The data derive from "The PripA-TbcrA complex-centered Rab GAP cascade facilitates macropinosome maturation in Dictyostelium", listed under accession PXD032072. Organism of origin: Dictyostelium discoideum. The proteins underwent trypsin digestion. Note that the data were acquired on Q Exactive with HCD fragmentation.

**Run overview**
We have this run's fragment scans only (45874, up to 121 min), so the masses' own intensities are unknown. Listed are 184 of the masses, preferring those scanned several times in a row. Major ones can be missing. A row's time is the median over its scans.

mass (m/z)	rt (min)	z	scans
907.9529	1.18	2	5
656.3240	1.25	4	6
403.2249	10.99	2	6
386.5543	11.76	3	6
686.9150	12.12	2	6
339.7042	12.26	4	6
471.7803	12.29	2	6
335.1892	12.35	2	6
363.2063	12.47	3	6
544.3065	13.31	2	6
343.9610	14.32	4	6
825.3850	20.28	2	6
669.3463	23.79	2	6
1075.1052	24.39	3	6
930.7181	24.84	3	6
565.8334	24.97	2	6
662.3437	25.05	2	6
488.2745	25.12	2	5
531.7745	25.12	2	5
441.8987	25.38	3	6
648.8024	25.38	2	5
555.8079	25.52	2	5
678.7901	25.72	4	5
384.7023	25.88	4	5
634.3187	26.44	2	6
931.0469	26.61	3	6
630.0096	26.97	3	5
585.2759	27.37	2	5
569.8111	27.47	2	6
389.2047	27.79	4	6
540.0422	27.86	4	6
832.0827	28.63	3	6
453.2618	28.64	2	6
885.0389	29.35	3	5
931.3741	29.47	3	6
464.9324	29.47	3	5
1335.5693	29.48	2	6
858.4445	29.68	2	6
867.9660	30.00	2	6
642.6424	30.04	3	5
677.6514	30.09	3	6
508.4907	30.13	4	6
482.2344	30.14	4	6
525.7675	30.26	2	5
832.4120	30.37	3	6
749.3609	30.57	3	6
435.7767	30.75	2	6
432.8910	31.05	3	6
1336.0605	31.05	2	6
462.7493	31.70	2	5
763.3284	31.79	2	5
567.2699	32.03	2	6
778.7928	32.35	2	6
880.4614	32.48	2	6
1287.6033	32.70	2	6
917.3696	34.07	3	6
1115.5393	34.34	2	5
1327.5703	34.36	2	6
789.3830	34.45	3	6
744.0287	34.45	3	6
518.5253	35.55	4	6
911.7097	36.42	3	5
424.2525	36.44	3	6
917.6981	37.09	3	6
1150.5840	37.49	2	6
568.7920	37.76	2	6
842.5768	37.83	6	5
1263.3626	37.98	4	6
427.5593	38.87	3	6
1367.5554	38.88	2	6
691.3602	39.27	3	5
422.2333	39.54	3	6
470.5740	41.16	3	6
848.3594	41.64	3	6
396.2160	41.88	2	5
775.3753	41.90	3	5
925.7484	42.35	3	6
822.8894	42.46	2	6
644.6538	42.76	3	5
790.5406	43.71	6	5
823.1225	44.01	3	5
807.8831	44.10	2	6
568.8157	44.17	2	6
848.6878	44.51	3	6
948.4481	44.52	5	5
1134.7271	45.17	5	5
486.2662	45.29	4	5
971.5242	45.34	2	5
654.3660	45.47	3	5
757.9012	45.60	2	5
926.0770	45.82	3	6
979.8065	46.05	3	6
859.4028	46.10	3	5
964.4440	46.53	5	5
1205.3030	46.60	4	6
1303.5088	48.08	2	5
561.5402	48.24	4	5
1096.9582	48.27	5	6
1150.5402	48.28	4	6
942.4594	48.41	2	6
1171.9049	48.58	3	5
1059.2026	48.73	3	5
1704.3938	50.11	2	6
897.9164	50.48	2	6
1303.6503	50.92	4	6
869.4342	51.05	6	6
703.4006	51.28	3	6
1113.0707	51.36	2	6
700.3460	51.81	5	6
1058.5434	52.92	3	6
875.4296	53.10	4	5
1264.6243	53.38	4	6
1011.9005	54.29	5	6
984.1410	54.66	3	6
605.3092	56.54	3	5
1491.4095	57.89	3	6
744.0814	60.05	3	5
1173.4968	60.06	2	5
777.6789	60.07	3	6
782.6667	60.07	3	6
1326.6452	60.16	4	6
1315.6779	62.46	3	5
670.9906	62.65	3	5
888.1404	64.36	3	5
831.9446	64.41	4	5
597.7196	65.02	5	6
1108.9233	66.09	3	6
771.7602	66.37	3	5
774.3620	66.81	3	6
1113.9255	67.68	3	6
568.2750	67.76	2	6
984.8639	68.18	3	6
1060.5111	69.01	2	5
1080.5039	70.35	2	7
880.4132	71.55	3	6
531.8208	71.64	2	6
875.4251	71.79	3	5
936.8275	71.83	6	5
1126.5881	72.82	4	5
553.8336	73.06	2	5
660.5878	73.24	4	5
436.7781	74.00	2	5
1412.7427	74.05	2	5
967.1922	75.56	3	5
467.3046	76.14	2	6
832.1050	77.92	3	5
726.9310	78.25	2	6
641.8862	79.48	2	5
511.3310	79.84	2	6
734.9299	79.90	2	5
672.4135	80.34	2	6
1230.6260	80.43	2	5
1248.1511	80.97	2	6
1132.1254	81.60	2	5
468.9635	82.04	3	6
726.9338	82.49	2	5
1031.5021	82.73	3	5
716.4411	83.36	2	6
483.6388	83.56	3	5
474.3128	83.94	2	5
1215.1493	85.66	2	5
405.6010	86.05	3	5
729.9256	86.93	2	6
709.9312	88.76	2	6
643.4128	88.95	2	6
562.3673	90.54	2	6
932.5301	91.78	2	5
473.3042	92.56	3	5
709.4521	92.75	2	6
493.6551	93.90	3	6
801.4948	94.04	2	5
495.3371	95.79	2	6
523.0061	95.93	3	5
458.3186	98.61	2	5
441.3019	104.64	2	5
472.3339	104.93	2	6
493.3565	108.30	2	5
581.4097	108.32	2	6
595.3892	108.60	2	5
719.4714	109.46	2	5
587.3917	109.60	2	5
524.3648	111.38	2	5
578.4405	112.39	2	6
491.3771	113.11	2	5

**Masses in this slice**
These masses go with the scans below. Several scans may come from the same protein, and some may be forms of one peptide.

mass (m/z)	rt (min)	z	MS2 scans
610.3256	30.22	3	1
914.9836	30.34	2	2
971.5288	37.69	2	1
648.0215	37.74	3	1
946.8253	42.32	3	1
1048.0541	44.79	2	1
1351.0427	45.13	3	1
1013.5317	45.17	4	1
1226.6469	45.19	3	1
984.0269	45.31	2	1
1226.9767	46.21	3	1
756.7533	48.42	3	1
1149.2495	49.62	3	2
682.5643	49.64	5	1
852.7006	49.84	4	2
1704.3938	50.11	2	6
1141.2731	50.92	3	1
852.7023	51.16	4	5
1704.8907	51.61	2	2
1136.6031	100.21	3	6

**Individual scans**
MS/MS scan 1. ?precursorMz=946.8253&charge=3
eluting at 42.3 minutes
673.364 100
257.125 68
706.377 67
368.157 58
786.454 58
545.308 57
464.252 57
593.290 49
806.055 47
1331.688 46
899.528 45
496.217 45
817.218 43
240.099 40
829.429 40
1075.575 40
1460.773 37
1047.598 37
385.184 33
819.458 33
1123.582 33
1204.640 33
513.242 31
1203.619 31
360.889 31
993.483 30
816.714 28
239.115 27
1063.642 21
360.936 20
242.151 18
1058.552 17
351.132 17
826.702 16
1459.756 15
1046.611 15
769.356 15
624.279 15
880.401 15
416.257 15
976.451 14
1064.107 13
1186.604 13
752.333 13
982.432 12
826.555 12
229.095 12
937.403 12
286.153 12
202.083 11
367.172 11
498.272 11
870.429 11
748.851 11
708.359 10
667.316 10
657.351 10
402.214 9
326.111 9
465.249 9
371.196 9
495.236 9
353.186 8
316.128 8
Rank 1: QQQQQQQLLQQQQQQQILESTTR, 0.99
From: PH domain-containing protein DDB_G0275795 (DDB_G0275795, Q1ZXL0)
Assigned peaks: b2-H2O = 239.115 | b2-NH3 = 240.099 | internal QL = 242.151 | b2 = 257.125 | b3-H2O = 367.172 | b3-NH3 = 368.157 | b3 = 385.184 | y4 = 464.252 | y8-H2O^2 = 465.249 | b4-H2O = 495.236 | b4-NH3 = 496.217 | b4 = 513.242 | y5 = 593.290 | b5-NH3 = 624.279 | y11-H2O^2 = 657.351 | y6 = 706.377 | b6-NH3 = 752.333 | b6 = 769.356 | y7 = 819.458 | b7-NH3 = 880.401 | b8-NH3 = 993.483 | y9-NH3 = 1058.552 | y9 = 1075.575 | b9 = 1123.582 | y10-NH3 = 1186.604 | y10 = 1203.619 | y11 = 1331.688 | y12 = 1459.756

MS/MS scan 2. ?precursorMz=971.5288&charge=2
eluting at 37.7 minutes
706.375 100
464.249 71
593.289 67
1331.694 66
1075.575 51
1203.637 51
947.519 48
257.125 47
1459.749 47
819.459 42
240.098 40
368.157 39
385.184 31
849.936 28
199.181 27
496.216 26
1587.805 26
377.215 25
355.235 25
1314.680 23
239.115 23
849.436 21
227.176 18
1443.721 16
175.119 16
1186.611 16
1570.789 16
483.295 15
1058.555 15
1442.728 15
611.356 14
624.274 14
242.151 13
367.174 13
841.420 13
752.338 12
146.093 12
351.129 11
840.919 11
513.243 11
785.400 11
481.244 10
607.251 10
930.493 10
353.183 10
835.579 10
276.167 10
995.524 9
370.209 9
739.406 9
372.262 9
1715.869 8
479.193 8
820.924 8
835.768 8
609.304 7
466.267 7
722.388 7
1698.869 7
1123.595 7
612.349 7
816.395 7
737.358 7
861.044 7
Compared with scan 1, the neutral mass is about 896.41 Da lighter. The peaks in common include scan 1's y4, y5, y6, y7, y9, y10, y11 and y12. Moved by the same mass: that scan's b9 to 227.176 (b2 here).
Rank 1: LLQQQQQQQILESTTR, 0.99
From: PH domain-containing protein DDB_G0275795 (DDB_G0275795, Q1ZXL0)
Assigned peaks: y1 = 175.119 | a2 = 199.181 | b2 = 227.176 | internal LQ = 242.151 | internal QQ = 257.125 | y2 = 276.167 | b3 = 355.235 | internal LQQ = 370.209 | y3 = 377.215 | internal QQQ = 385.184 | y4 = 464.249 | b4-NH3 = 466.267 | b4 = 483.295 | internal QQQQ = 513.243 | y5 = 593.289 | b5 = 611.356 | y6 = 706.375 | b6-NH3 = 722.388 | b6 = 739.406 | y13-H2O^2 = 785.400 | y7 = 819.459 | y14-H2O^2 = 849.436 | y14-H2O^2 M+1 = 849.936 | y8-NH3 = 930.493 | y8 = 947.519 | b8 = 995.524 | y9-NH3 = 1058.555 | y9 = 1075.575 | b9 = 1123.595 | y10-NH3 = 1186.611 | y10 = 1203.637 | y11-NH3 = 1314.680 | y11 = 1331.694 | y12-NH3 = 1442.728 | y12-NH3 M+1 = 1443.721 | y12 = 1459.749 | y13-NH3 = 1570.789 | y13 = 1587.805 | y14 = 1715.869

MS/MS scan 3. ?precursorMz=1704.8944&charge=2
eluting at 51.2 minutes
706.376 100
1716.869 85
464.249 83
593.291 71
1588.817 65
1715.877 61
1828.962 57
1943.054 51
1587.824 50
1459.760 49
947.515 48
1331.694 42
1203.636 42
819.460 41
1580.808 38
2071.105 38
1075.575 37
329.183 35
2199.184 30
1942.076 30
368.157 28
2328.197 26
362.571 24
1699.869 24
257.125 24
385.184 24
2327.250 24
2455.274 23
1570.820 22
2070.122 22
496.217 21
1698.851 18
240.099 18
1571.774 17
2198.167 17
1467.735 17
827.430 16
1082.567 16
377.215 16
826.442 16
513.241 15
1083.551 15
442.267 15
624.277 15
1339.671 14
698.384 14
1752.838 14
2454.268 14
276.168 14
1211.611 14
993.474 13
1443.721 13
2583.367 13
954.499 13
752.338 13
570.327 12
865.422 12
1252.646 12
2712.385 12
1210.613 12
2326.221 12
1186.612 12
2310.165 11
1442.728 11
Compared with scan 1, the neutral mass is about 570.32 Da heavier. Shared peaks include that scan's y4, y5, y6, y7, y9, y10, y11 and y12. Moved by the same mass: scan 1's b4 to 1083.551 (b9 here), b6 to 1339.671 (b11 here).
Rank 1: SLQIQQQQQ[Deamidated]QQQLLQQQQQQQILESTTR, 0.65; SLQIQQQQQQ[Deamidated]QQLLQQQQQQQILESTTR, 0.20; SLQIQQQ[Deamidated]QQQQQLLQQQQQQQILESTTR, 0.10
The fragments leave the site open.
From: PH domain-containing protein DDB_G0275795 (DDB_G0275795, Q1ZXL0)
Assigned peaks for the first candidate: internal QQ = 257.125 | y2 = 276.168 | b3 = 329.183 | y3 = 377.215 | internal QQQ = 385.184 | b4 = 442.267 | y4 = 464.249 | internal QQQQ = 513.241 | b5 = 570.327 | y5 = 593.291 | b6 = 698.384 | y6 = 706.376 | y7 = 819.460 | b7 = 826.442 | y8 = 947.515 | b8 = 954.499 | y9 = 1075.575 | b9 = 1083.551 | y10-NH3 = 1186.612 | y10 = 1203.636 | b10 = 1211.611 | y11 = 1331.694 | b11 = 1339.671 | y12-NH3 = 1442.728 | y12-NH3 M+1 = 1443.721 | y12 = 1459.760 | b12 = 1467.735 | b13 = 1580.808 | y13 = 1587.824 | y13 M+1 = 1588.817 | y14-NH3 = 1698.851 | y14 = 1715.877 | y14 M+1 = 1716.869 | y15 = 1828.962 | y17 = 2070.122 | y18 = 2198.167 | y18 M+1 = 2199.184 | y19 = 2326.221 | y20 = 2455.274

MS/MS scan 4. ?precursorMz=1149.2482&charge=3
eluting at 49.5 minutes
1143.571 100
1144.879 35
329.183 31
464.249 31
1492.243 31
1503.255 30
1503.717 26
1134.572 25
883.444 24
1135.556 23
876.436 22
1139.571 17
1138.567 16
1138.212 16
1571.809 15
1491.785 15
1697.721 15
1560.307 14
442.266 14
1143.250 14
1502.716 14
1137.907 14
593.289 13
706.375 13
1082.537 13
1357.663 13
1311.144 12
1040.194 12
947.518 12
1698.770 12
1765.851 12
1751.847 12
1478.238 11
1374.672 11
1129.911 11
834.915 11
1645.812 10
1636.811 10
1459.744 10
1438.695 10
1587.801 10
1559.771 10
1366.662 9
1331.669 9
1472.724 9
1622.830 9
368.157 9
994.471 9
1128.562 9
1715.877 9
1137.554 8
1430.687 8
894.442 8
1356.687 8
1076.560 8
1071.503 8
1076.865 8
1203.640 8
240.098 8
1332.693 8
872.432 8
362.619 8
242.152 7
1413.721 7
Rank 1: no peptide assigned

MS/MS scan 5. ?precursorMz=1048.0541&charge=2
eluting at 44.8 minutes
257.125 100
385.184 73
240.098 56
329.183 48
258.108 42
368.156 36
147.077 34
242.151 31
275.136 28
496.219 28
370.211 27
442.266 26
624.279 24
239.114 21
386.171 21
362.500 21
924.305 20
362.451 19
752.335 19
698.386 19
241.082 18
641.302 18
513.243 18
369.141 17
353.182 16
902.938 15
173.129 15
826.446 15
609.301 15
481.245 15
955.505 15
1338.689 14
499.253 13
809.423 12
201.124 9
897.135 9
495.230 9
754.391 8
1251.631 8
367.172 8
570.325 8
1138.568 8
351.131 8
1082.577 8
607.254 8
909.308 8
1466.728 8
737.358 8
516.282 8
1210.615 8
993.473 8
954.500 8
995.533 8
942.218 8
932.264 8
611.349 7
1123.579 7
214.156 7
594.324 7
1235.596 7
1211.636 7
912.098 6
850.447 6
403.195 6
Rank 1: SLQIQQQQQQQQLLQQQ, 0.99
From: PH domain-containing protein DDB_G0275795 (DDB_G0275795, Q1ZXL0)
Assigned peaks: y1 = 147.077 | a2 = 173.129 | b2 = 201.124 | y2-H2O = 257.125 | y2-NH3 = 258.108 | y2 = 275.136 | b3 = 329.183 | internal QIQ = 370.211 | y3-H2O = 385.184 | y3-NH3 = 386.171 | y3 = 403.195 | b4 = 442.266 | y4-NH3 = 499.253 | internal QQQQ = 513.243 | y4 = 516.282 | b5 = 570.325 | b6 = 698.386 | b7-NH3 = 809.423 | b7 = 826.446 | b8 = 954.500 | b9 = 1082.577 | b10 = 1210.615 | b11 = 1338.689 | b12 = 1466.728

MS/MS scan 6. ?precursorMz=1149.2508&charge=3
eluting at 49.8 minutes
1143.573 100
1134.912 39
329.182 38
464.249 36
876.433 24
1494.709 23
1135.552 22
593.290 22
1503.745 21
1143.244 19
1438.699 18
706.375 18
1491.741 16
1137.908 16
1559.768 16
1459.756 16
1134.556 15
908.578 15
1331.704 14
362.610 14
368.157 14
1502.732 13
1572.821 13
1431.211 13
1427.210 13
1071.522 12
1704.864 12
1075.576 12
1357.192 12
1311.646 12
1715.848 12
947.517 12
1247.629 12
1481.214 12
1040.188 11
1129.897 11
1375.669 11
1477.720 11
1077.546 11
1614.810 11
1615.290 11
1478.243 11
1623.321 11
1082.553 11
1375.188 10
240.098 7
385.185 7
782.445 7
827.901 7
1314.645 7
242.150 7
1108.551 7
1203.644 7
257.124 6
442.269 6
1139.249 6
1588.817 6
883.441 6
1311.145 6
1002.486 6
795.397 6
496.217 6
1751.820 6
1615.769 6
Rank 1: unknown

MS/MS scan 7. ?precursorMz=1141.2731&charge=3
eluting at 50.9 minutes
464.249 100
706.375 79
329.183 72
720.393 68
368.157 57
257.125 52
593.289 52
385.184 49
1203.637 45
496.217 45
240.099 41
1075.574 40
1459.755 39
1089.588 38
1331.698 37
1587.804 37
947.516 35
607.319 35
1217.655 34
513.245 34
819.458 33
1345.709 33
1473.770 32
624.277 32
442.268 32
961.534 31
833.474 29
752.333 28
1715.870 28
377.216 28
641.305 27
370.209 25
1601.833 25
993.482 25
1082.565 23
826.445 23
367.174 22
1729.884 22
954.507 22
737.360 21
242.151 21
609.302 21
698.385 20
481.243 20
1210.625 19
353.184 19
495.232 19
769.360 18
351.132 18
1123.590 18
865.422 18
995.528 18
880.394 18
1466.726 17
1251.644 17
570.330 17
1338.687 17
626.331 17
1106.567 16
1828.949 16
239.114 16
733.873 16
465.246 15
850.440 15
Rank 1: unknown

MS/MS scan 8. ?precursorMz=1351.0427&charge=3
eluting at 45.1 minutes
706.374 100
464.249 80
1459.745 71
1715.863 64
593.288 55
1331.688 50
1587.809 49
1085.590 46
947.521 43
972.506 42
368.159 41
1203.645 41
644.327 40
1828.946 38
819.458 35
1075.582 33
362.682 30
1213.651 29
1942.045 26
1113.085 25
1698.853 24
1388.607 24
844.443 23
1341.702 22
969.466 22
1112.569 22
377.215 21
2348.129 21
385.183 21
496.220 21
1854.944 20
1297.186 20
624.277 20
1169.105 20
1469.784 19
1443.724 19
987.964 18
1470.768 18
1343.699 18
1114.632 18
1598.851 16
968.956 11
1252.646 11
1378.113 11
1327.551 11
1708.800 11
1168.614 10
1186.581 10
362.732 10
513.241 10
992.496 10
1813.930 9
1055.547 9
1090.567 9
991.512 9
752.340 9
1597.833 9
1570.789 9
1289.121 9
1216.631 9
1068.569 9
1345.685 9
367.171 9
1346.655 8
Rank 1: K[Carboxymethyl]EEAKSLQIQQQQQQQQLLQQQQQQQILESTTR, 0.45; KEEAK[Carboxymethyl]SLQIQQQQQQQQLLQQQQQQQILESTTR, 0.30
The fragments leave the site open.
From: PH domain-containing protein DDB_G0275795 (DDB_G0275795, Q1ZXL0), if the peptide is right
Assigned peaks for the first candidate: y3 = 377.215 | internal QQQ = 385.183 | y4 = 464.249 | internal QQQQ = 513.241 | y5 = 593.288 | b5 = 644.327 | y6 = 706.374 | y7 = 819.458 | b7 = 844.443 | y8 = 947.521 | b8 = 972.506 | b16^2 = 991.512 | b17^2 = 1055.547 | b9-NH3 = 1068.569 | y9 = 1075.582 | b9 = 1085.590 | y18-H2O^2 = 1090.567 | b19^2 = 1168.614 | b19^2 M+1 = 1169.105 | y10 = 1203.645 | b10 = 1213.651 | y11 = 1331.688 | b11 = 1341.702 | y12 = 1459.745 | b12 = 1469.784 | y13-NH3 = 1570.789 | y13 = 1587.809 | b13 = 1597.833 | y14-NH3 = 1698.853 | y14 = 1715.863 | y15 = 1828.946 | y16 = 1942.045

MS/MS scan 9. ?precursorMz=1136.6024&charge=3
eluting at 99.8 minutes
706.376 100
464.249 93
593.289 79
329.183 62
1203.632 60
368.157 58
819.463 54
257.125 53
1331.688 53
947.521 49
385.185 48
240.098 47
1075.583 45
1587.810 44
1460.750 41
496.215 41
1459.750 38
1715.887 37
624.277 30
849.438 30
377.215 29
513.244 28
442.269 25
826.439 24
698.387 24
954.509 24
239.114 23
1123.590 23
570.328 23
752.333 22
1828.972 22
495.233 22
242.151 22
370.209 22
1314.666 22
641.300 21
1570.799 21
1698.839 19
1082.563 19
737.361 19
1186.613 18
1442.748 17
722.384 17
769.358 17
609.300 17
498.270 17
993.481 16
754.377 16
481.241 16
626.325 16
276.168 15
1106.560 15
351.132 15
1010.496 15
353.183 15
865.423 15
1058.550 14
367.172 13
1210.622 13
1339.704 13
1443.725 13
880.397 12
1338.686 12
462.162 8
Relative to scan 1, the neutral mass is about 569.33 Da heavier. Recurring here: that scan's y4, y5, y6, y7, y9, y10, y11 and y12. Shifted by that mass: scan 1's b2 to 826.439 (b7 here), b3 to 954.509 (b8 here), b4 to 1082.563 (b9 here), b6 to 1338.686 (b11 here).
Rank 1: SLQIQQQQQQQQLLQQQQQQQILESTTR, 0.99
From: PH domain-containing protein DDB_G0275795 (DDB_G0275795, Q1ZXL0)
Assigned peaks: internal LQ = 242.151 | internal QQ = 257.125 | y2 = 276.168 | b3 = 329.183 | internal QIQ = 370.209 | y3 = 377.215 | internal QQQ = 385.185 | b4 = 442.269 | y4 = 464.249 | internal QIQQ = 498.270 | internal QQQQ = 513.244 | b5 = 570.328 | y5 = 593.289 | b6 = 698.387 | y6 = 706.376 | y7 = 819.463 | b7 = 826.439 | y14-H2O^2 = 849.438 | y8 = 947.521 | b8 = 954.509 | y9-NH3 = 1058.550 | y9 = 1075.583 | b9 = 1082.563 | y10-NH3 = 1186.613 | y10 = 1203.632 | b10 = 1210.622 | y11-NH3 = 1314.666 | y11 = 1331.688 | b11 = 1338.686 | y12-NH3 = 1442.748 | y12 = 1459.750 | y12 M+1 = 1460.750 | y13-NH3 = 1570.799 | y13 = 1587.810 | y14-NH3 = 1698.839 | y14 = 1715.887 | y15 = 1828.972

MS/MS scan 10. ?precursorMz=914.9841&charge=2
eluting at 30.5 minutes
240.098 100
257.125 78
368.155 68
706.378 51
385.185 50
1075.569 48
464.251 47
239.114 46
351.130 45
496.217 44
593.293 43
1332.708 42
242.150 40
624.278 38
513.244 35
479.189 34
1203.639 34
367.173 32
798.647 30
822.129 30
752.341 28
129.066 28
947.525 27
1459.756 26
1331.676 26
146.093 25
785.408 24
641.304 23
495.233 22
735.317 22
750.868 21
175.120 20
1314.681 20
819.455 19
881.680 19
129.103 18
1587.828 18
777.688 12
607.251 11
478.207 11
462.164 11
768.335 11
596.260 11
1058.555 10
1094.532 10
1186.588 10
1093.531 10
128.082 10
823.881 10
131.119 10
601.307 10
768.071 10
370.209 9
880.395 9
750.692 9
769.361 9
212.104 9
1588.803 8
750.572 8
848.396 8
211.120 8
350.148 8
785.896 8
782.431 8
Against scan 2, the neutral mass is about 113.09 Da lighter. Shared peaks include scan 2's y6, y7, y8, y9, y10, y11, y12 and y13. Shifted by that mass: that scan's b3 to 242.150 (b2 here), b4 to 370.209 (b3 here).
Rank 1: LQQQQQQQILESTTR, 0.99
From: PH domain-containing protein DDB_G0275795 (DDB_G0275795, Q1ZXL0)
Assigned peaks: y1 = 175.120 | b2 = 242.150 | b3 = 370.209 | internal QQQ = 385.185 | y4 = 464.251 | internal QQQQ = 513.244 | y5 = 593.293 | y6 = 706.378 | y13-H2O^2 = 785.408 | y13-NH3^2 = 785.896 | y7 = 819.455 | y8 = 947.525 | y9-NH3 = 1058.555 | y9 = 1075.569 | y10-NH3 = 1186.588 | y10 = 1203.639 | y11-NH3 = 1314.681 | y11 = 1331.676 | y12 = 1459.756 | y13 = 1587.828

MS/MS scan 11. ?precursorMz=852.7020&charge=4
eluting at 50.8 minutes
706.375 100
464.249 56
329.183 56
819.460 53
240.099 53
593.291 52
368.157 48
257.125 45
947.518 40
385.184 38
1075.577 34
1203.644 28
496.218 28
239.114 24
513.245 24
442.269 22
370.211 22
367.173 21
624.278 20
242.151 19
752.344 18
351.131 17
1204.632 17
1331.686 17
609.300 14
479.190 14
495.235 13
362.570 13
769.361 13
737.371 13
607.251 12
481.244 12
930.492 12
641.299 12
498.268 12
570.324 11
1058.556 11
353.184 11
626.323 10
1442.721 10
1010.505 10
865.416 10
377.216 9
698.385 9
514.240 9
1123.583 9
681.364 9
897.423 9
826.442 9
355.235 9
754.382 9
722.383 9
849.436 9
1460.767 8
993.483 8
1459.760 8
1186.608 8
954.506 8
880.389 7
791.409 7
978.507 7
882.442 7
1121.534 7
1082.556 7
The same neutral mass as scan 9, in a different charge state, but 49 min earlier. The peaks in common include that scan's y5, y6, y7, y8, y9, y10, y11 and y12.
Rank 1: SLQIQQQQQQQQLLQQQQQQQILESTTR, 0.99
From: PH domain-containing protein DDB_G0275795 (DDB_G0275795, Q1ZXL0)
Assigned peaks: internal LQ = 242.151 | internal QQ = 257.125 | b3 = 329.183 | internal LQI = 355.235 | internal QIQ = 370.211 | y3 = 377.216 | internal QQQ = 385.184 | b4 = 442.269 | y4 = 464.249 | internal QIQQ = 498.268 | internal QQQQ = 513.245 | b5 = 570.324 | y5 = 593.291 | b6-NH3 = 681.364 | b6 = 698.385 | y6 = 706.375 | y7 = 819.460 | b7 = 826.442 | y14-H2O^2 = 849.436 | y8-NH3 = 930.492 | y8 = 947.518 | b8 = 954.506 | y9-NH3 = 1058.556 | y9 = 1075.577 | b9 = 1082.556 | y10-NH3 = 1186.608 | y10 = 1203.644 | y11 = 1331.686 | y12-NH3 = 1442.721 | y12 = 1459.760 | y12 M+1 = 1460.767

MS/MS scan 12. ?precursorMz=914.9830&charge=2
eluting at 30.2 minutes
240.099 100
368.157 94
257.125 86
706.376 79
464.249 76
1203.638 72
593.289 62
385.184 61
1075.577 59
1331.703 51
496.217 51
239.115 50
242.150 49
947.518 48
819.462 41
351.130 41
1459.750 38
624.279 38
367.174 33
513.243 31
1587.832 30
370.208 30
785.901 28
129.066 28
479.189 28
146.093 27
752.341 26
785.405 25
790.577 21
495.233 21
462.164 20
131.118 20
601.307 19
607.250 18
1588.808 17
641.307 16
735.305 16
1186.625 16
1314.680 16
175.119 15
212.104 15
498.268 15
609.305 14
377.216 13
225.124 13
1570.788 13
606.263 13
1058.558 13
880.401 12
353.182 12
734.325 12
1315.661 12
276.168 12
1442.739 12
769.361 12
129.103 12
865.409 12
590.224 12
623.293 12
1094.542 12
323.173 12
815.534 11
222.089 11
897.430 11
The same precursor as scan 10 and at about the same time. Recurring here: scan 10's y5, y6, y7, y8, y9, y10, y11 and y12.
Rank 1: LQQQQQQQILESTTR, 0.99
From: PH domain-containing protein DDB_G0275795 (DDB_G0275795, Q1ZXL0)
Assigned peaks: y1 = 175.119 | b2-NH3 = 225.124 | b2 = 242.150 | internal QQ = 257.125 | y2 = 276.168 | b3-NH3 = 353.182 | b3 = 370.208 | y3 = 377.216 | internal QQQ = 385.184 | y4 = 464.249 | b4 = 498.268 | internal QQQQ = 513.243 | y5 = 593.289 | b5-NH3 = 609.305 | y6 = 706.376 | y13-H2O^2 = 785.405 | y13-NH3^2 = 785.901 | y7 = 819.462 | y8 = 947.518 | y9-NH3 = 1058.558 | y9 = 1075.577 | y10 = 1203.638 | y11-NH3 = 1314.680 | y11 = 1331.703 | y12-NH3 = 1442.739 | y12 = 1459.750 | y13-NH3 = 1570.788

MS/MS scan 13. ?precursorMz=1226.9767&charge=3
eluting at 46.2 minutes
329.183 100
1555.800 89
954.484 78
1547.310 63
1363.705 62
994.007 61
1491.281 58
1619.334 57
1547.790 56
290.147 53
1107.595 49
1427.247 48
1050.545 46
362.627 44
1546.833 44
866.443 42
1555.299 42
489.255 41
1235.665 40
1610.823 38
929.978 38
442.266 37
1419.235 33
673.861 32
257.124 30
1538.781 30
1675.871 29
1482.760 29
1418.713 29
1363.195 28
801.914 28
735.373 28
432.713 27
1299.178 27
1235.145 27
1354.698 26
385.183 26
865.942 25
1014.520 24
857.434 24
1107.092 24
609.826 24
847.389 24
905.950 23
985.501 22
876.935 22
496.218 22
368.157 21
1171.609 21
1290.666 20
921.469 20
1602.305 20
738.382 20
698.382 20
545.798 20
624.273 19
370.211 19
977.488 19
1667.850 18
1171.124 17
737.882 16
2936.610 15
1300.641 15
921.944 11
Relative to scan 9, this peptide measures about 271.12 Da heavier. Recurring here: scan 9's b3, b4 and b6. Moved by the same mass: that scan's y4 to 735.373 (y6 here), y6 to 977.488 (y8 here).
Rank 1: SLQIQQQQQQQQLLQQQQQQQILESTTRN[Deamidated]R, 0.95
From: PH domain-containing protein DDB_G0275795 (DDB_G0275795, Q1ZXL0)
Assigned peaks: internal QQ = 257.124 | y2 = 290.147 | b3 = 329.183 | internal QIQ = 370.211 | internal QQQ = 385.183 | y7^2 = 432.713 | b4 = 442.266 | y8^2 = 489.255 | y9^2 = 545.798 | y10^2 = 609.826 | y11^2 = 673.861 | b6 = 698.382 | y6 = 735.373 | y12^2 = 737.882 | y12^2 M+1 = 738.382 | y13^2 = 801.914 | y7-NH3 = 847.389 | y14-NH3^2 = 857.434 | y14^2 = 865.942 | y14^2 M+1 = 866.443 | y15-NH3^2 = 921.469 | y15^2 = 929.978 | b8 = 954.484 | y8 = 977.488 | y16-NH3^2 = 985.501 | y16^2 = 994.007 | y17^2 = 1050.545 | y18^2 = 1107.092 | y18^2 M+1 = 1107.595 | y19^2 = 1171.124 | y20^2 = 1235.145 | y21-NH3^2 = 1290.666 | y21^2 = 1299.178 | y22-NH3^2 = 1354.698 | y22^2 = 1363.195 | y22^2 M+1 = 1363.705 | y23-NH3^2 = 1418.713 | y23^2 = 1427.247 | y24-NH3^2 = 1482.760 | y24^2 = 1491.281 | y25^2 = 1555.299 | y25^2 M+1 = 1555.800 | y26-NH3^2 = 1610.823 | y26^2 = 1619.334 | y27^2 = 1675.871

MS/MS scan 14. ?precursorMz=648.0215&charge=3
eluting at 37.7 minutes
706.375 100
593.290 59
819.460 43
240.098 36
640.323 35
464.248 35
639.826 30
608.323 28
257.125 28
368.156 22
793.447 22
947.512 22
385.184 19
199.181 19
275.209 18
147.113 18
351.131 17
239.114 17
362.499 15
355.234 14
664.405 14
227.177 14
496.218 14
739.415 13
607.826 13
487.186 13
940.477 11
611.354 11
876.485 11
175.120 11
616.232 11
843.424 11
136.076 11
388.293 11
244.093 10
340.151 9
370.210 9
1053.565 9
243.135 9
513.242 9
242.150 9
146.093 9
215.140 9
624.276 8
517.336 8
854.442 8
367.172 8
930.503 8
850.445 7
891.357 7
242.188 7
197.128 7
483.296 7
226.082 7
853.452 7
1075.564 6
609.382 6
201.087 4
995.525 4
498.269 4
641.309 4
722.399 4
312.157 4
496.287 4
The same neutral mass as scan 2, at another charge and at about the same time. Shared peaks include that scan's b8, y1, y4, y5, y6, y7, y8 and y9.
Rank 1: LLQQQQQQQILESTTR, 0.99
From: PH domain-containing protein DDB_G0275795 (DDB_G0275795, Q1ZXL0)
Assigned peaks: y1 = 175.120 | a2 = 199.181 | b2 = 227.177 | b3 = 355.234 | internal LQQ = 370.210 | internal QQQ = 385.184 | y4 = 464.248 | b4 = 483.296 | internal LQQQ = 498.269 | internal QQQQ = 513.242 | y5 = 593.290 | b5 = 611.354 | y6 = 706.375 | b6 = 739.415 | y7 = 819.460 | b7-NH3 = 850.445 | y8-NH3 = 930.503 | y8 = 947.512 | b8 = 995.525 | y9 = 1075.564

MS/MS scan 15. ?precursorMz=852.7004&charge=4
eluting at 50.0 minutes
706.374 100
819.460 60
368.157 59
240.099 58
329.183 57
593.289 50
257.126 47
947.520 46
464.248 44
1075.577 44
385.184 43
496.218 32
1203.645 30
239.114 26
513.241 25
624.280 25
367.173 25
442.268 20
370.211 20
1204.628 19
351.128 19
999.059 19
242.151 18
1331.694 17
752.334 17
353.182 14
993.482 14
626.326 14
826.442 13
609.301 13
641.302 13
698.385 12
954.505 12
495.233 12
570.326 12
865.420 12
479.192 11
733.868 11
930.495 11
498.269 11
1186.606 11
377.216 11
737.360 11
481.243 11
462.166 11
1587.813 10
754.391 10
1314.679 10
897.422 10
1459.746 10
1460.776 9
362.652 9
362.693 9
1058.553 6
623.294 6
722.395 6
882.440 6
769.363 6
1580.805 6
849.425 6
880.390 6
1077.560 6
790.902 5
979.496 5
The same precursor as scan 11. Recurring here: that scan's y5, y6, y7, y8, y9, y10, y11 and y12.
Rank 1: SLQIQQQQQQQQLLQQQQQQQILESTTR, 0.99
From: PH domain-containing protein DDB_G0275795 (DDB_G0275795, Q1ZXL0)
Assigned peaks: internal LQ = 242.151 | internal QQ = 257.126 | b3 = 329.183 | internal QIQ = 370.211 | y3 = 377.216 | internal QQQ = 385.184 | b4 = 442.268 | y4 = 464.248 | internal QIQQ = 498.269 | internal QQQQ = 513.241 | b5 = 570.326 | y5 = 593.289 | b6 = 698.385 | y6 = 706.374 | y7 = 819.460 | b7 = 826.442 | y8-NH3 = 930.495 | y8 = 947.520 | b8 = 954.505 | y9-NH3 = 1058.553 | y9 = 1075.577 | y10-NH3 = 1186.606 | y10 = 1203.645 | y11-NH3 = 1314.679 | y11 = 1331.694 | y12 = 1459.746 | y13 = 1587.813

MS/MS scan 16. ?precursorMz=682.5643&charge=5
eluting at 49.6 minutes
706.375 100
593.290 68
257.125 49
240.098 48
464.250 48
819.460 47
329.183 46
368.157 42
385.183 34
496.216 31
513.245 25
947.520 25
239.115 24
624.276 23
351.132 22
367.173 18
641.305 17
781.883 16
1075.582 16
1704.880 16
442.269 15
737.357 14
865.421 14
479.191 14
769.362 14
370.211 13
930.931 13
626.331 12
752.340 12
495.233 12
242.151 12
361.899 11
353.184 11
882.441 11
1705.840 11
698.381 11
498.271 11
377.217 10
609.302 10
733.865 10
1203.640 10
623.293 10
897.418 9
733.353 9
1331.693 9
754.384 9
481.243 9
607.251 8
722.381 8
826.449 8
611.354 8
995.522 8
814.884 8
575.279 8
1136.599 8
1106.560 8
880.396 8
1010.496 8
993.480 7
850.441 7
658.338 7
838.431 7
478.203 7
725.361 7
Rank 1: SLQIQQQQQQQQLLQQQQQQQILESTTR as its M+1 isotope, 0.85
From: PH domain-containing protein DDB_G0275795 (DDB_G0275795, Q1ZXL0)
Assigned peaks: b3 = 329.183 | internal QIQ = 370.211 | y3 = 377.217 | internal QQQ = 385.183 | b4 = 442.269 | y4 = 464.250 | internal QIQQ = 498.271 | internal QQQQ = 513.245 | y5-H2O = 575.279 | y5 = 593.290 | b6 = 698.381 | y6 = 706.375 | y7 = 819.460 | b7 = 826.449 | y8 = 947.520 | y9 = 1075.582 | prec^3 = 1136.599 | y10 = 1203.640 | y11 = 1331.693

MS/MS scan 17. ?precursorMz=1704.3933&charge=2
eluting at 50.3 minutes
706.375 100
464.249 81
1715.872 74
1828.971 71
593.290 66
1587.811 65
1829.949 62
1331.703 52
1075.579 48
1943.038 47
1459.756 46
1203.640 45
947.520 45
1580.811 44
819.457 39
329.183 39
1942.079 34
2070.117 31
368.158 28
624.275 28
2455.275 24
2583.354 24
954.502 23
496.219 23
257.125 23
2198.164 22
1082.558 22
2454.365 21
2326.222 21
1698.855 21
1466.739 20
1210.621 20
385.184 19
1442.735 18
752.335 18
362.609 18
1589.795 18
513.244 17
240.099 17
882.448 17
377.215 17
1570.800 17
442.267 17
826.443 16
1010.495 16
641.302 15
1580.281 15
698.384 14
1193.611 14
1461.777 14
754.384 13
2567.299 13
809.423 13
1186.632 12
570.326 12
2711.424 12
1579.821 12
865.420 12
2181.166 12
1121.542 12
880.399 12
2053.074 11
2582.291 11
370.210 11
Same neutral mass as scan 15, in a different charge state and at about the same time. Recurring here: scan 15's y6, y7, y8, y9, y10, y11, y12 and y13.
Rank 1: SLQIQQQQQQQQLLQQQQQQQILESTTR, 0.99
From: PH domain-containing protein DDB_G0275795 (DDB_G0275795, Q1ZXL0)
Assigned peaks: internal QQ = 257.125 | b3 = 329.183 | internal QIQ = 370.210 | y3 = 377.215 | internal QQQ = 385.184 | b4 = 442.267 | y4 = 464.249 | internal QQQQ = 513.244 | b5 = 570.326 | y5 = 593.290 | b6 = 698.384 | y6 = 706.375 | b7-NH3 = 809.423 | y7 = 819.457 | b7 = 826.443 | y8 = 947.520 | b8 = 954.502 | y9 = 1075.579 | b9 = 1082.558 | y10 = 1203.640 | b10 = 1210.621 | y11 = 1331.703 | y12-NH3 = 1442.735 | y12 = 1459.756 | b12 = 1466.739 | y13-NH3 = 1570.800 | b13 = 1579.821 | y13 = 1587.811 | y14-NH3 = 1698.855 | y14 = 1715.872 | y15 = 1828.971 | y17-NH3 = 2053.074 | y17 = 2070.117 | y18 = 2198.164 | y19 = 2326.222

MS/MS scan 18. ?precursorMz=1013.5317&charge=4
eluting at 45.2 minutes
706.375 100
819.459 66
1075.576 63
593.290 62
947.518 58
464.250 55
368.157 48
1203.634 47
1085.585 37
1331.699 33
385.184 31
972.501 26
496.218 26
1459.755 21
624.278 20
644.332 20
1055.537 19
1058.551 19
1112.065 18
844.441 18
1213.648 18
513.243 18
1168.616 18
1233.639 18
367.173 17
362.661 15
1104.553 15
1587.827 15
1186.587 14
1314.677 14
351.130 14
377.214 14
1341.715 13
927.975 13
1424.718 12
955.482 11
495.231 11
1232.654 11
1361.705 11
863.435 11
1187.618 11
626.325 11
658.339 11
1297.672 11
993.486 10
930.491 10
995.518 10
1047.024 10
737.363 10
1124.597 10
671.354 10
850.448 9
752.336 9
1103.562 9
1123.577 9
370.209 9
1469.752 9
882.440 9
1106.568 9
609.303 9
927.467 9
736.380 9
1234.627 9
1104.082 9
Rank 1: KEEAK[Carboxymethyl]SLQIQQQQQQQQLLQQQQQQQILESTTR, 0.35; K[Carboxymethyl]EEAKSLQIQQQQQQQQLLQQQQQQQILESTTR, 0.35
The fragments leave the site open.
From: PH domain-containing protein DDB_G0275795 (DDB_G0275795, Q1ZXL0), if the peptide is right
Assigned peaks for the first candidate: internal QIQ = 370.209 | y3 = 377.214 | internal QQQ = 385.184 | y4 = 464.250 | internal QQQQ = 513.243 | y5 = 593.290 | b5-H2O = 626.325 | b5 = 644.332 | b11^2 = 671.354 | y6 = 706.375 | y7 = 819.459 | b7 = 844.441 | b14^2 = 863.435 | b15^2 = 927.467 | b15^2 M+1 = 927.975 | y8-NH3 = 930.491 | y8 = 947.518 | b8-NH3 = 955.482 | b8 = 972.501 | b17-NH3^2 = 1047.024 | b17^2 = 1055.537 | y9-NH3 = 1058.551 | y9 = 1075.576 | b9 = 1085.585 | b18-NH3^2 = 1103.562 | b18^2 = 1112.065 | b19^2 = 1168.616 | y10 = 1203.634 | b10 = 1213.648 | b20^2 = 1232.654 | y11-NH3 = 1314.677 | y11 = 1331.699 | b11 = 1341.715 | b23^2 = 1424.718 | y12 = 1459.755 | b12 = 1469.752 | y13 = 1587.827

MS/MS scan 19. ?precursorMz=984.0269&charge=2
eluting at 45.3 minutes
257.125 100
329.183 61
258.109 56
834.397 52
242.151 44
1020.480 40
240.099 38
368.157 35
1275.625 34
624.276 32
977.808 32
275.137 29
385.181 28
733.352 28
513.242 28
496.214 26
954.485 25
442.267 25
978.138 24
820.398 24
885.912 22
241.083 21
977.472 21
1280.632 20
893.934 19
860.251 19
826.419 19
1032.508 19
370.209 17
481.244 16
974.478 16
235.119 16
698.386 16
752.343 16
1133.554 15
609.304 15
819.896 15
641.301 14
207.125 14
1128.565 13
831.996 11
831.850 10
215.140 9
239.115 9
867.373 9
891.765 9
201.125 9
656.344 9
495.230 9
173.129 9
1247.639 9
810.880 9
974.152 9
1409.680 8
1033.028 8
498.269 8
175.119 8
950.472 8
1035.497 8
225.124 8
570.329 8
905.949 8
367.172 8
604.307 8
Relative to scan 5, this peptide measures about 128.05 Da lighter. Shared peaks include that scan's b2, b3, b4, b5, b6 and y2.
Rank 1: SLQIQQQQQQQQLLQQ, 0.80
From: PH domain-containing protein DDB_G0275795 (DDB_G0275795, Q1ZXL0), if the peptide is right
Assigned peaks: a2 = 173.129 | b2 = 201.125 | y2-H2O = 257.125 | y2-NH3 = 258.109 | y2 = 275.137 | b3 = 329.183 | y3-H2O = 370.209 | b4 = 442.267 | b5 = 570.329 | b6 = 698.386

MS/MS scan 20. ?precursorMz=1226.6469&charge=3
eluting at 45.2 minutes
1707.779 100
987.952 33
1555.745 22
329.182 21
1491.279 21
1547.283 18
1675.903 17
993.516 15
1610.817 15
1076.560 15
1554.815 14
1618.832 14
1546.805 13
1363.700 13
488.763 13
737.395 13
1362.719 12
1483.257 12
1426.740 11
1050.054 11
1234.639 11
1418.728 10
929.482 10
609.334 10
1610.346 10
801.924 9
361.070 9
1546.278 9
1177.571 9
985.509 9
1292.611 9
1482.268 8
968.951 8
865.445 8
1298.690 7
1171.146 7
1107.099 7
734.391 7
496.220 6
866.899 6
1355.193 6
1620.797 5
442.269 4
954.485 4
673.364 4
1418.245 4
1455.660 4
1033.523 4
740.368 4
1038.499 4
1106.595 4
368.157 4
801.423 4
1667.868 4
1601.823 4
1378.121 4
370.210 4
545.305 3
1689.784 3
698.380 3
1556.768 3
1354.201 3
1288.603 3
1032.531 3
Relative to scan 13, this peptide measures about 0.99 Da lighter. Recurring here: scan 13's b3, b4 and b6. Shifted by that mass, divided by the ion's charge: that scan's y6 to 734.391, y8^2 to 488.763, y9^2 to 545.305, y10^2 to 609.334, y11^2 to 673.364.
Rank 1: SLQIQQQQQQQQLLQQQQQQQILESTTRNR, 0.99
From: PH domain-containing protein DDB_G0275795 (DDB_G0275795, Q1ZXL0)
Assigned peaks: b3 = 329.182 | internal QIQ = 370.210 | b4 = 442.269 | y8^2 = 488.763 | y9^2 = 545.305 | y10^2 = 609.334 | y11^2 = 673.364 | b6 = 698.380 | y6 = 734.391 | y12^2 = 737.395 | y13^2 = 801.423 | y14^2 = 865.445 | y15^2 = 929.482 | y16^2 = 993.516 | y17^2 = 1050.054 | y18^2 = 1106.595 | y18^2 M+1 = 1107.099 | y21^2 = 1298.690 | y22-NH3^2 = 1354.201 | y22^2 = 1362.719 | y23-NH3^2 = 1418.245 | y23^2 = 1426.740 | y24-NH3^2 = 1482.268 | y25-NH3^2 = 1546.278 | y25^2 = 1554.815 | y13 = 1601.823 | y26^2 = 1618.832

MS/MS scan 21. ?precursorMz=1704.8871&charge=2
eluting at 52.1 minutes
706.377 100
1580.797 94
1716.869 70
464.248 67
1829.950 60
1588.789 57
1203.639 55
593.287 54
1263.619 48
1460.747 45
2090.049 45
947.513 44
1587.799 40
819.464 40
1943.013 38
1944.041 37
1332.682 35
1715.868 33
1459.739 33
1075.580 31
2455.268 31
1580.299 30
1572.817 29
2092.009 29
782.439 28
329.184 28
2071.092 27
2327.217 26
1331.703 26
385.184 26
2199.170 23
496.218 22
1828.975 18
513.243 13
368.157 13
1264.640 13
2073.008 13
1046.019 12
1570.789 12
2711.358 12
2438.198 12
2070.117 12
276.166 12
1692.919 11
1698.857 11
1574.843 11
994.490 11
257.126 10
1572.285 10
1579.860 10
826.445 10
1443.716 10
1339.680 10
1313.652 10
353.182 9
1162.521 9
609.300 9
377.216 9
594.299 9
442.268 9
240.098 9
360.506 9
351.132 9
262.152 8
Relative to scan 9, this peptide measures about 0.97 Da heavier. The peaks in common include that scan's y3, y4, y5, y6, y7, y8, y9 and y10. Moved by the same mass: that scan's y11 to 1332.682, y12 to 1460.747, y13 to 1588.789, y14 to 1716.869, y15 to 1829.950.
Rank 1: SLQIQQQQQQQQLLQQQQ[Deamidated]QQQILESTTR, 0.60; SLQIQQQQQQQQLLQQQ[Deamidated]QQQQILESTTR, 0.25; SLQIQQQQQQQQLLQ[Deamidated]QQQQQQILESTTR, 0.05
The fragments leave the site open.
From: PH domain-containing protein DDB_G0275795 (DDB_G0275795, Q1ZXL0)
Assigned peaks for the first candidate: internal QQ = 257.126 | y2 = 276.166 | b3 = 329.184 | y3 = 377.216 | internal QQQ = 385.184 | b4 = 442.268 | y4 = 464.248 | internal QQQQ = 513.243 | y5 = 593.287 | y6 = 706.377 | y7 = 819.464 | b7 = 826.445 | y8 = 947.513 | y9 = 1075.580 | y10 = 1203.639 | y11 = 1332.682 | y12-NH3 = 1443.716 | y12 = 1460.747 | y13-H2O = 1570.789 | y13 = 1588.789 | b14 = 1692.919 | y14-H2O = 1698.857 | y14 = 1716.869 | y15 = 1829.950 | y16 = 1943.013 | y17 = 2071.092 | y18 = 2199.170 | y19 = 2327.217 | y20-NH3 = 2438.198 | y20 = 2455.268 | y22 = 2711.358

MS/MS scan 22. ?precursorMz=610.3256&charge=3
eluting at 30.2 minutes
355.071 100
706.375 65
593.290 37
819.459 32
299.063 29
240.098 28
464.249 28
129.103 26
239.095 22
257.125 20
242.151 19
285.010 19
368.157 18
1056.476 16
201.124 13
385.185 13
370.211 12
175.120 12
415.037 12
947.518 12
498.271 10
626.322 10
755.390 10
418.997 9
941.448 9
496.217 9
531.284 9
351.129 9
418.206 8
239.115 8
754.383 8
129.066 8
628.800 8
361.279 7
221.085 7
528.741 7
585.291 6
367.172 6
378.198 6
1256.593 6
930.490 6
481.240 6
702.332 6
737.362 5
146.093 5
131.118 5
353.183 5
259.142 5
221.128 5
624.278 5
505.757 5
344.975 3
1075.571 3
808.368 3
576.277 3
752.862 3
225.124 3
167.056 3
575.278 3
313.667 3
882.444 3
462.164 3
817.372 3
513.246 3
Same neutral mass as scan 10, at another charge and at about the same time. Recurring here: that scan's b3, y1, y4, y5, y6, y7, y8 and y9.
Rank 1: LQQQQQQQILESTTR, 0.99
From: PH domain-containing protein DDB_G0275795 (DDB_G0275795, Q1ZXL0)
Assigned peaks: y1 = 175.120 | b2-NH3 = 225.124 | b2 = 242.151 | y2-NH3 = 259.142 | b3-NH3 = 353.183 | b3 = 370.211 | internal QQQ = 385.185 | y4 = 464.249 | b4-NH3 = 481.240 | b4 = 498.271 | internal QQQQ = 513.246 | y5-H2O = 575.278 | y5 = 593.290 | b5 = 626.322 | y6 = 706.375 | b6-NH3 = 737.362 | b6 = 754.383 | y7 = 819.459 | b7 = 882.444 | y8-NH3 = 930.490 | y8 = 947.518 | y9 = 1075.571

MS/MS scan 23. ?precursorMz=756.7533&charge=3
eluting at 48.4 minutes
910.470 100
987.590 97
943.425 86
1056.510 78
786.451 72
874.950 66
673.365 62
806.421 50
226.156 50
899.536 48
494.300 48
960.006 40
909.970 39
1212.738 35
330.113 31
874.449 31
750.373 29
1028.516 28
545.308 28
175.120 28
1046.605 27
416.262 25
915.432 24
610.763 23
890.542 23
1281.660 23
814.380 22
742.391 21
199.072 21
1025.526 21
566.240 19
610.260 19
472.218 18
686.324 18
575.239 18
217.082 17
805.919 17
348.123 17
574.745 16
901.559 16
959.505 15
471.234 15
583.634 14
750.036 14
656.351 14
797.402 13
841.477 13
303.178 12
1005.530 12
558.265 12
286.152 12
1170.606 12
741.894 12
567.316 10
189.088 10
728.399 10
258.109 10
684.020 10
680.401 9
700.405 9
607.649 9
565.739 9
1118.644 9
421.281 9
Rank 1: N[Deamidated]RQASQQELPKPPILSGYLK, 0.85; NRQ[Deamidated]ASQQELPKPPILSGYLK, 0.10
The fragments leave the site open.
From: PH domain-containing protein DDB_G0275795 (DDB_G0275795, Q1ZXL0)
Assigned peaks for the first candidate: internal PPIL = 421.281 | b4 = 471.234 | b8^2 = 472.218 | y9^2 = 494.300 | b5 = 558.265 | y5 = 567.316 | y6 = 680.401 | b6 = 686.324 | b7 = 814.380 | y8 = 890.542 | a8 = 915.432 | b8 = 943.425 | y9 = 987.590 | a9 = 1028.516 | b9 = 1056.510 | y11 = 1212.738 | b11 = 1281.660

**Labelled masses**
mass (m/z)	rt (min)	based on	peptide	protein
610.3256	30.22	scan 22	LQQQQQQQILESTTR	DDB_G0275795
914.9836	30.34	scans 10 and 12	LQQQQQQQILESTTR	DDB_G0275795
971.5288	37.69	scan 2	LLQQQQQQQILESTTR	DDB_G0275795
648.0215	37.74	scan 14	LLQQQQQQQILESTTR	DDB_G0275795
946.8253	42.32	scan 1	QQQQQQQLLQQQQQQQILESTTR	DDB_G0275795
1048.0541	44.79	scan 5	SLQIQQQQQQQQLLQQQ	DDB_G0275795
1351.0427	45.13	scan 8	K[Carboxymethyl]EEAKSLQIQQQQQQQQLLQQQQQQQILESTTR (only a guess)	DDB_G0275795, if the peptide is right
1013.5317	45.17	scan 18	KEEAK[Carboxymethyl]SLQIQQQQQQQQLLQQQQQQQILESTTR (only a guess)	DDB_G0275795, if the peptide is right
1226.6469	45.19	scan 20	SLQIQQQQQQQQLLQQQQQQQILESTTRNR	DDB_G0275795
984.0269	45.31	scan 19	SLQIQQQQQQQQLLQQ (uncertain)	DDB_G0275795, if the peptide is right
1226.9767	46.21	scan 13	SLQIQQQQQQQQLLQQQQQQQILESTTRN[Deamidated]R	DDB_G0275795
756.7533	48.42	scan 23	N[Deamidated]RQASQQELPKPPILSGYLK (site uncertain)	DDB_G0275795
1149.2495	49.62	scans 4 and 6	no label	-
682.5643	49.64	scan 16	SLQIQQQQQQQQLLQQQQQQQILESTTR as its M+1 isotope	DDB_G0275795
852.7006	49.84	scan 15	SLQIQQQQQQQQLLQQQQQQQILESTTR	DDB_G0275795
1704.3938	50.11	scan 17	SLQIQQQQQQQQLLQQQQQQQILESTTR	DDB_G0275795
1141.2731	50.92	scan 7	no label	-
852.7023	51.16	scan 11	SLQIQQQQQQQQLLQQQQQQQILESTTR	DDB_G0275795
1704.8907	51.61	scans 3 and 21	SLQIQQQQQ[Deamidated]QQQLLQQQQQQQILESTTR (site uncertain)	DDB_G0275795
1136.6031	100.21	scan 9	SLQIQQQQQQQQLLQQQQQQQILESTTR	DDB_G0275795

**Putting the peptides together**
- Scans 1, 2, 3, 5, 9, 10, 11, 12, 13, 14, 15, 16, 17, 20, 21, 22 and 23: 7 peptides of PH domain-containing protein DDB_G0275795 (DDB_G0275795, Q1ZXL0). These scans cover residues 85-132 of its 808 residues. Scans 8, 18 and 19 may belong here too.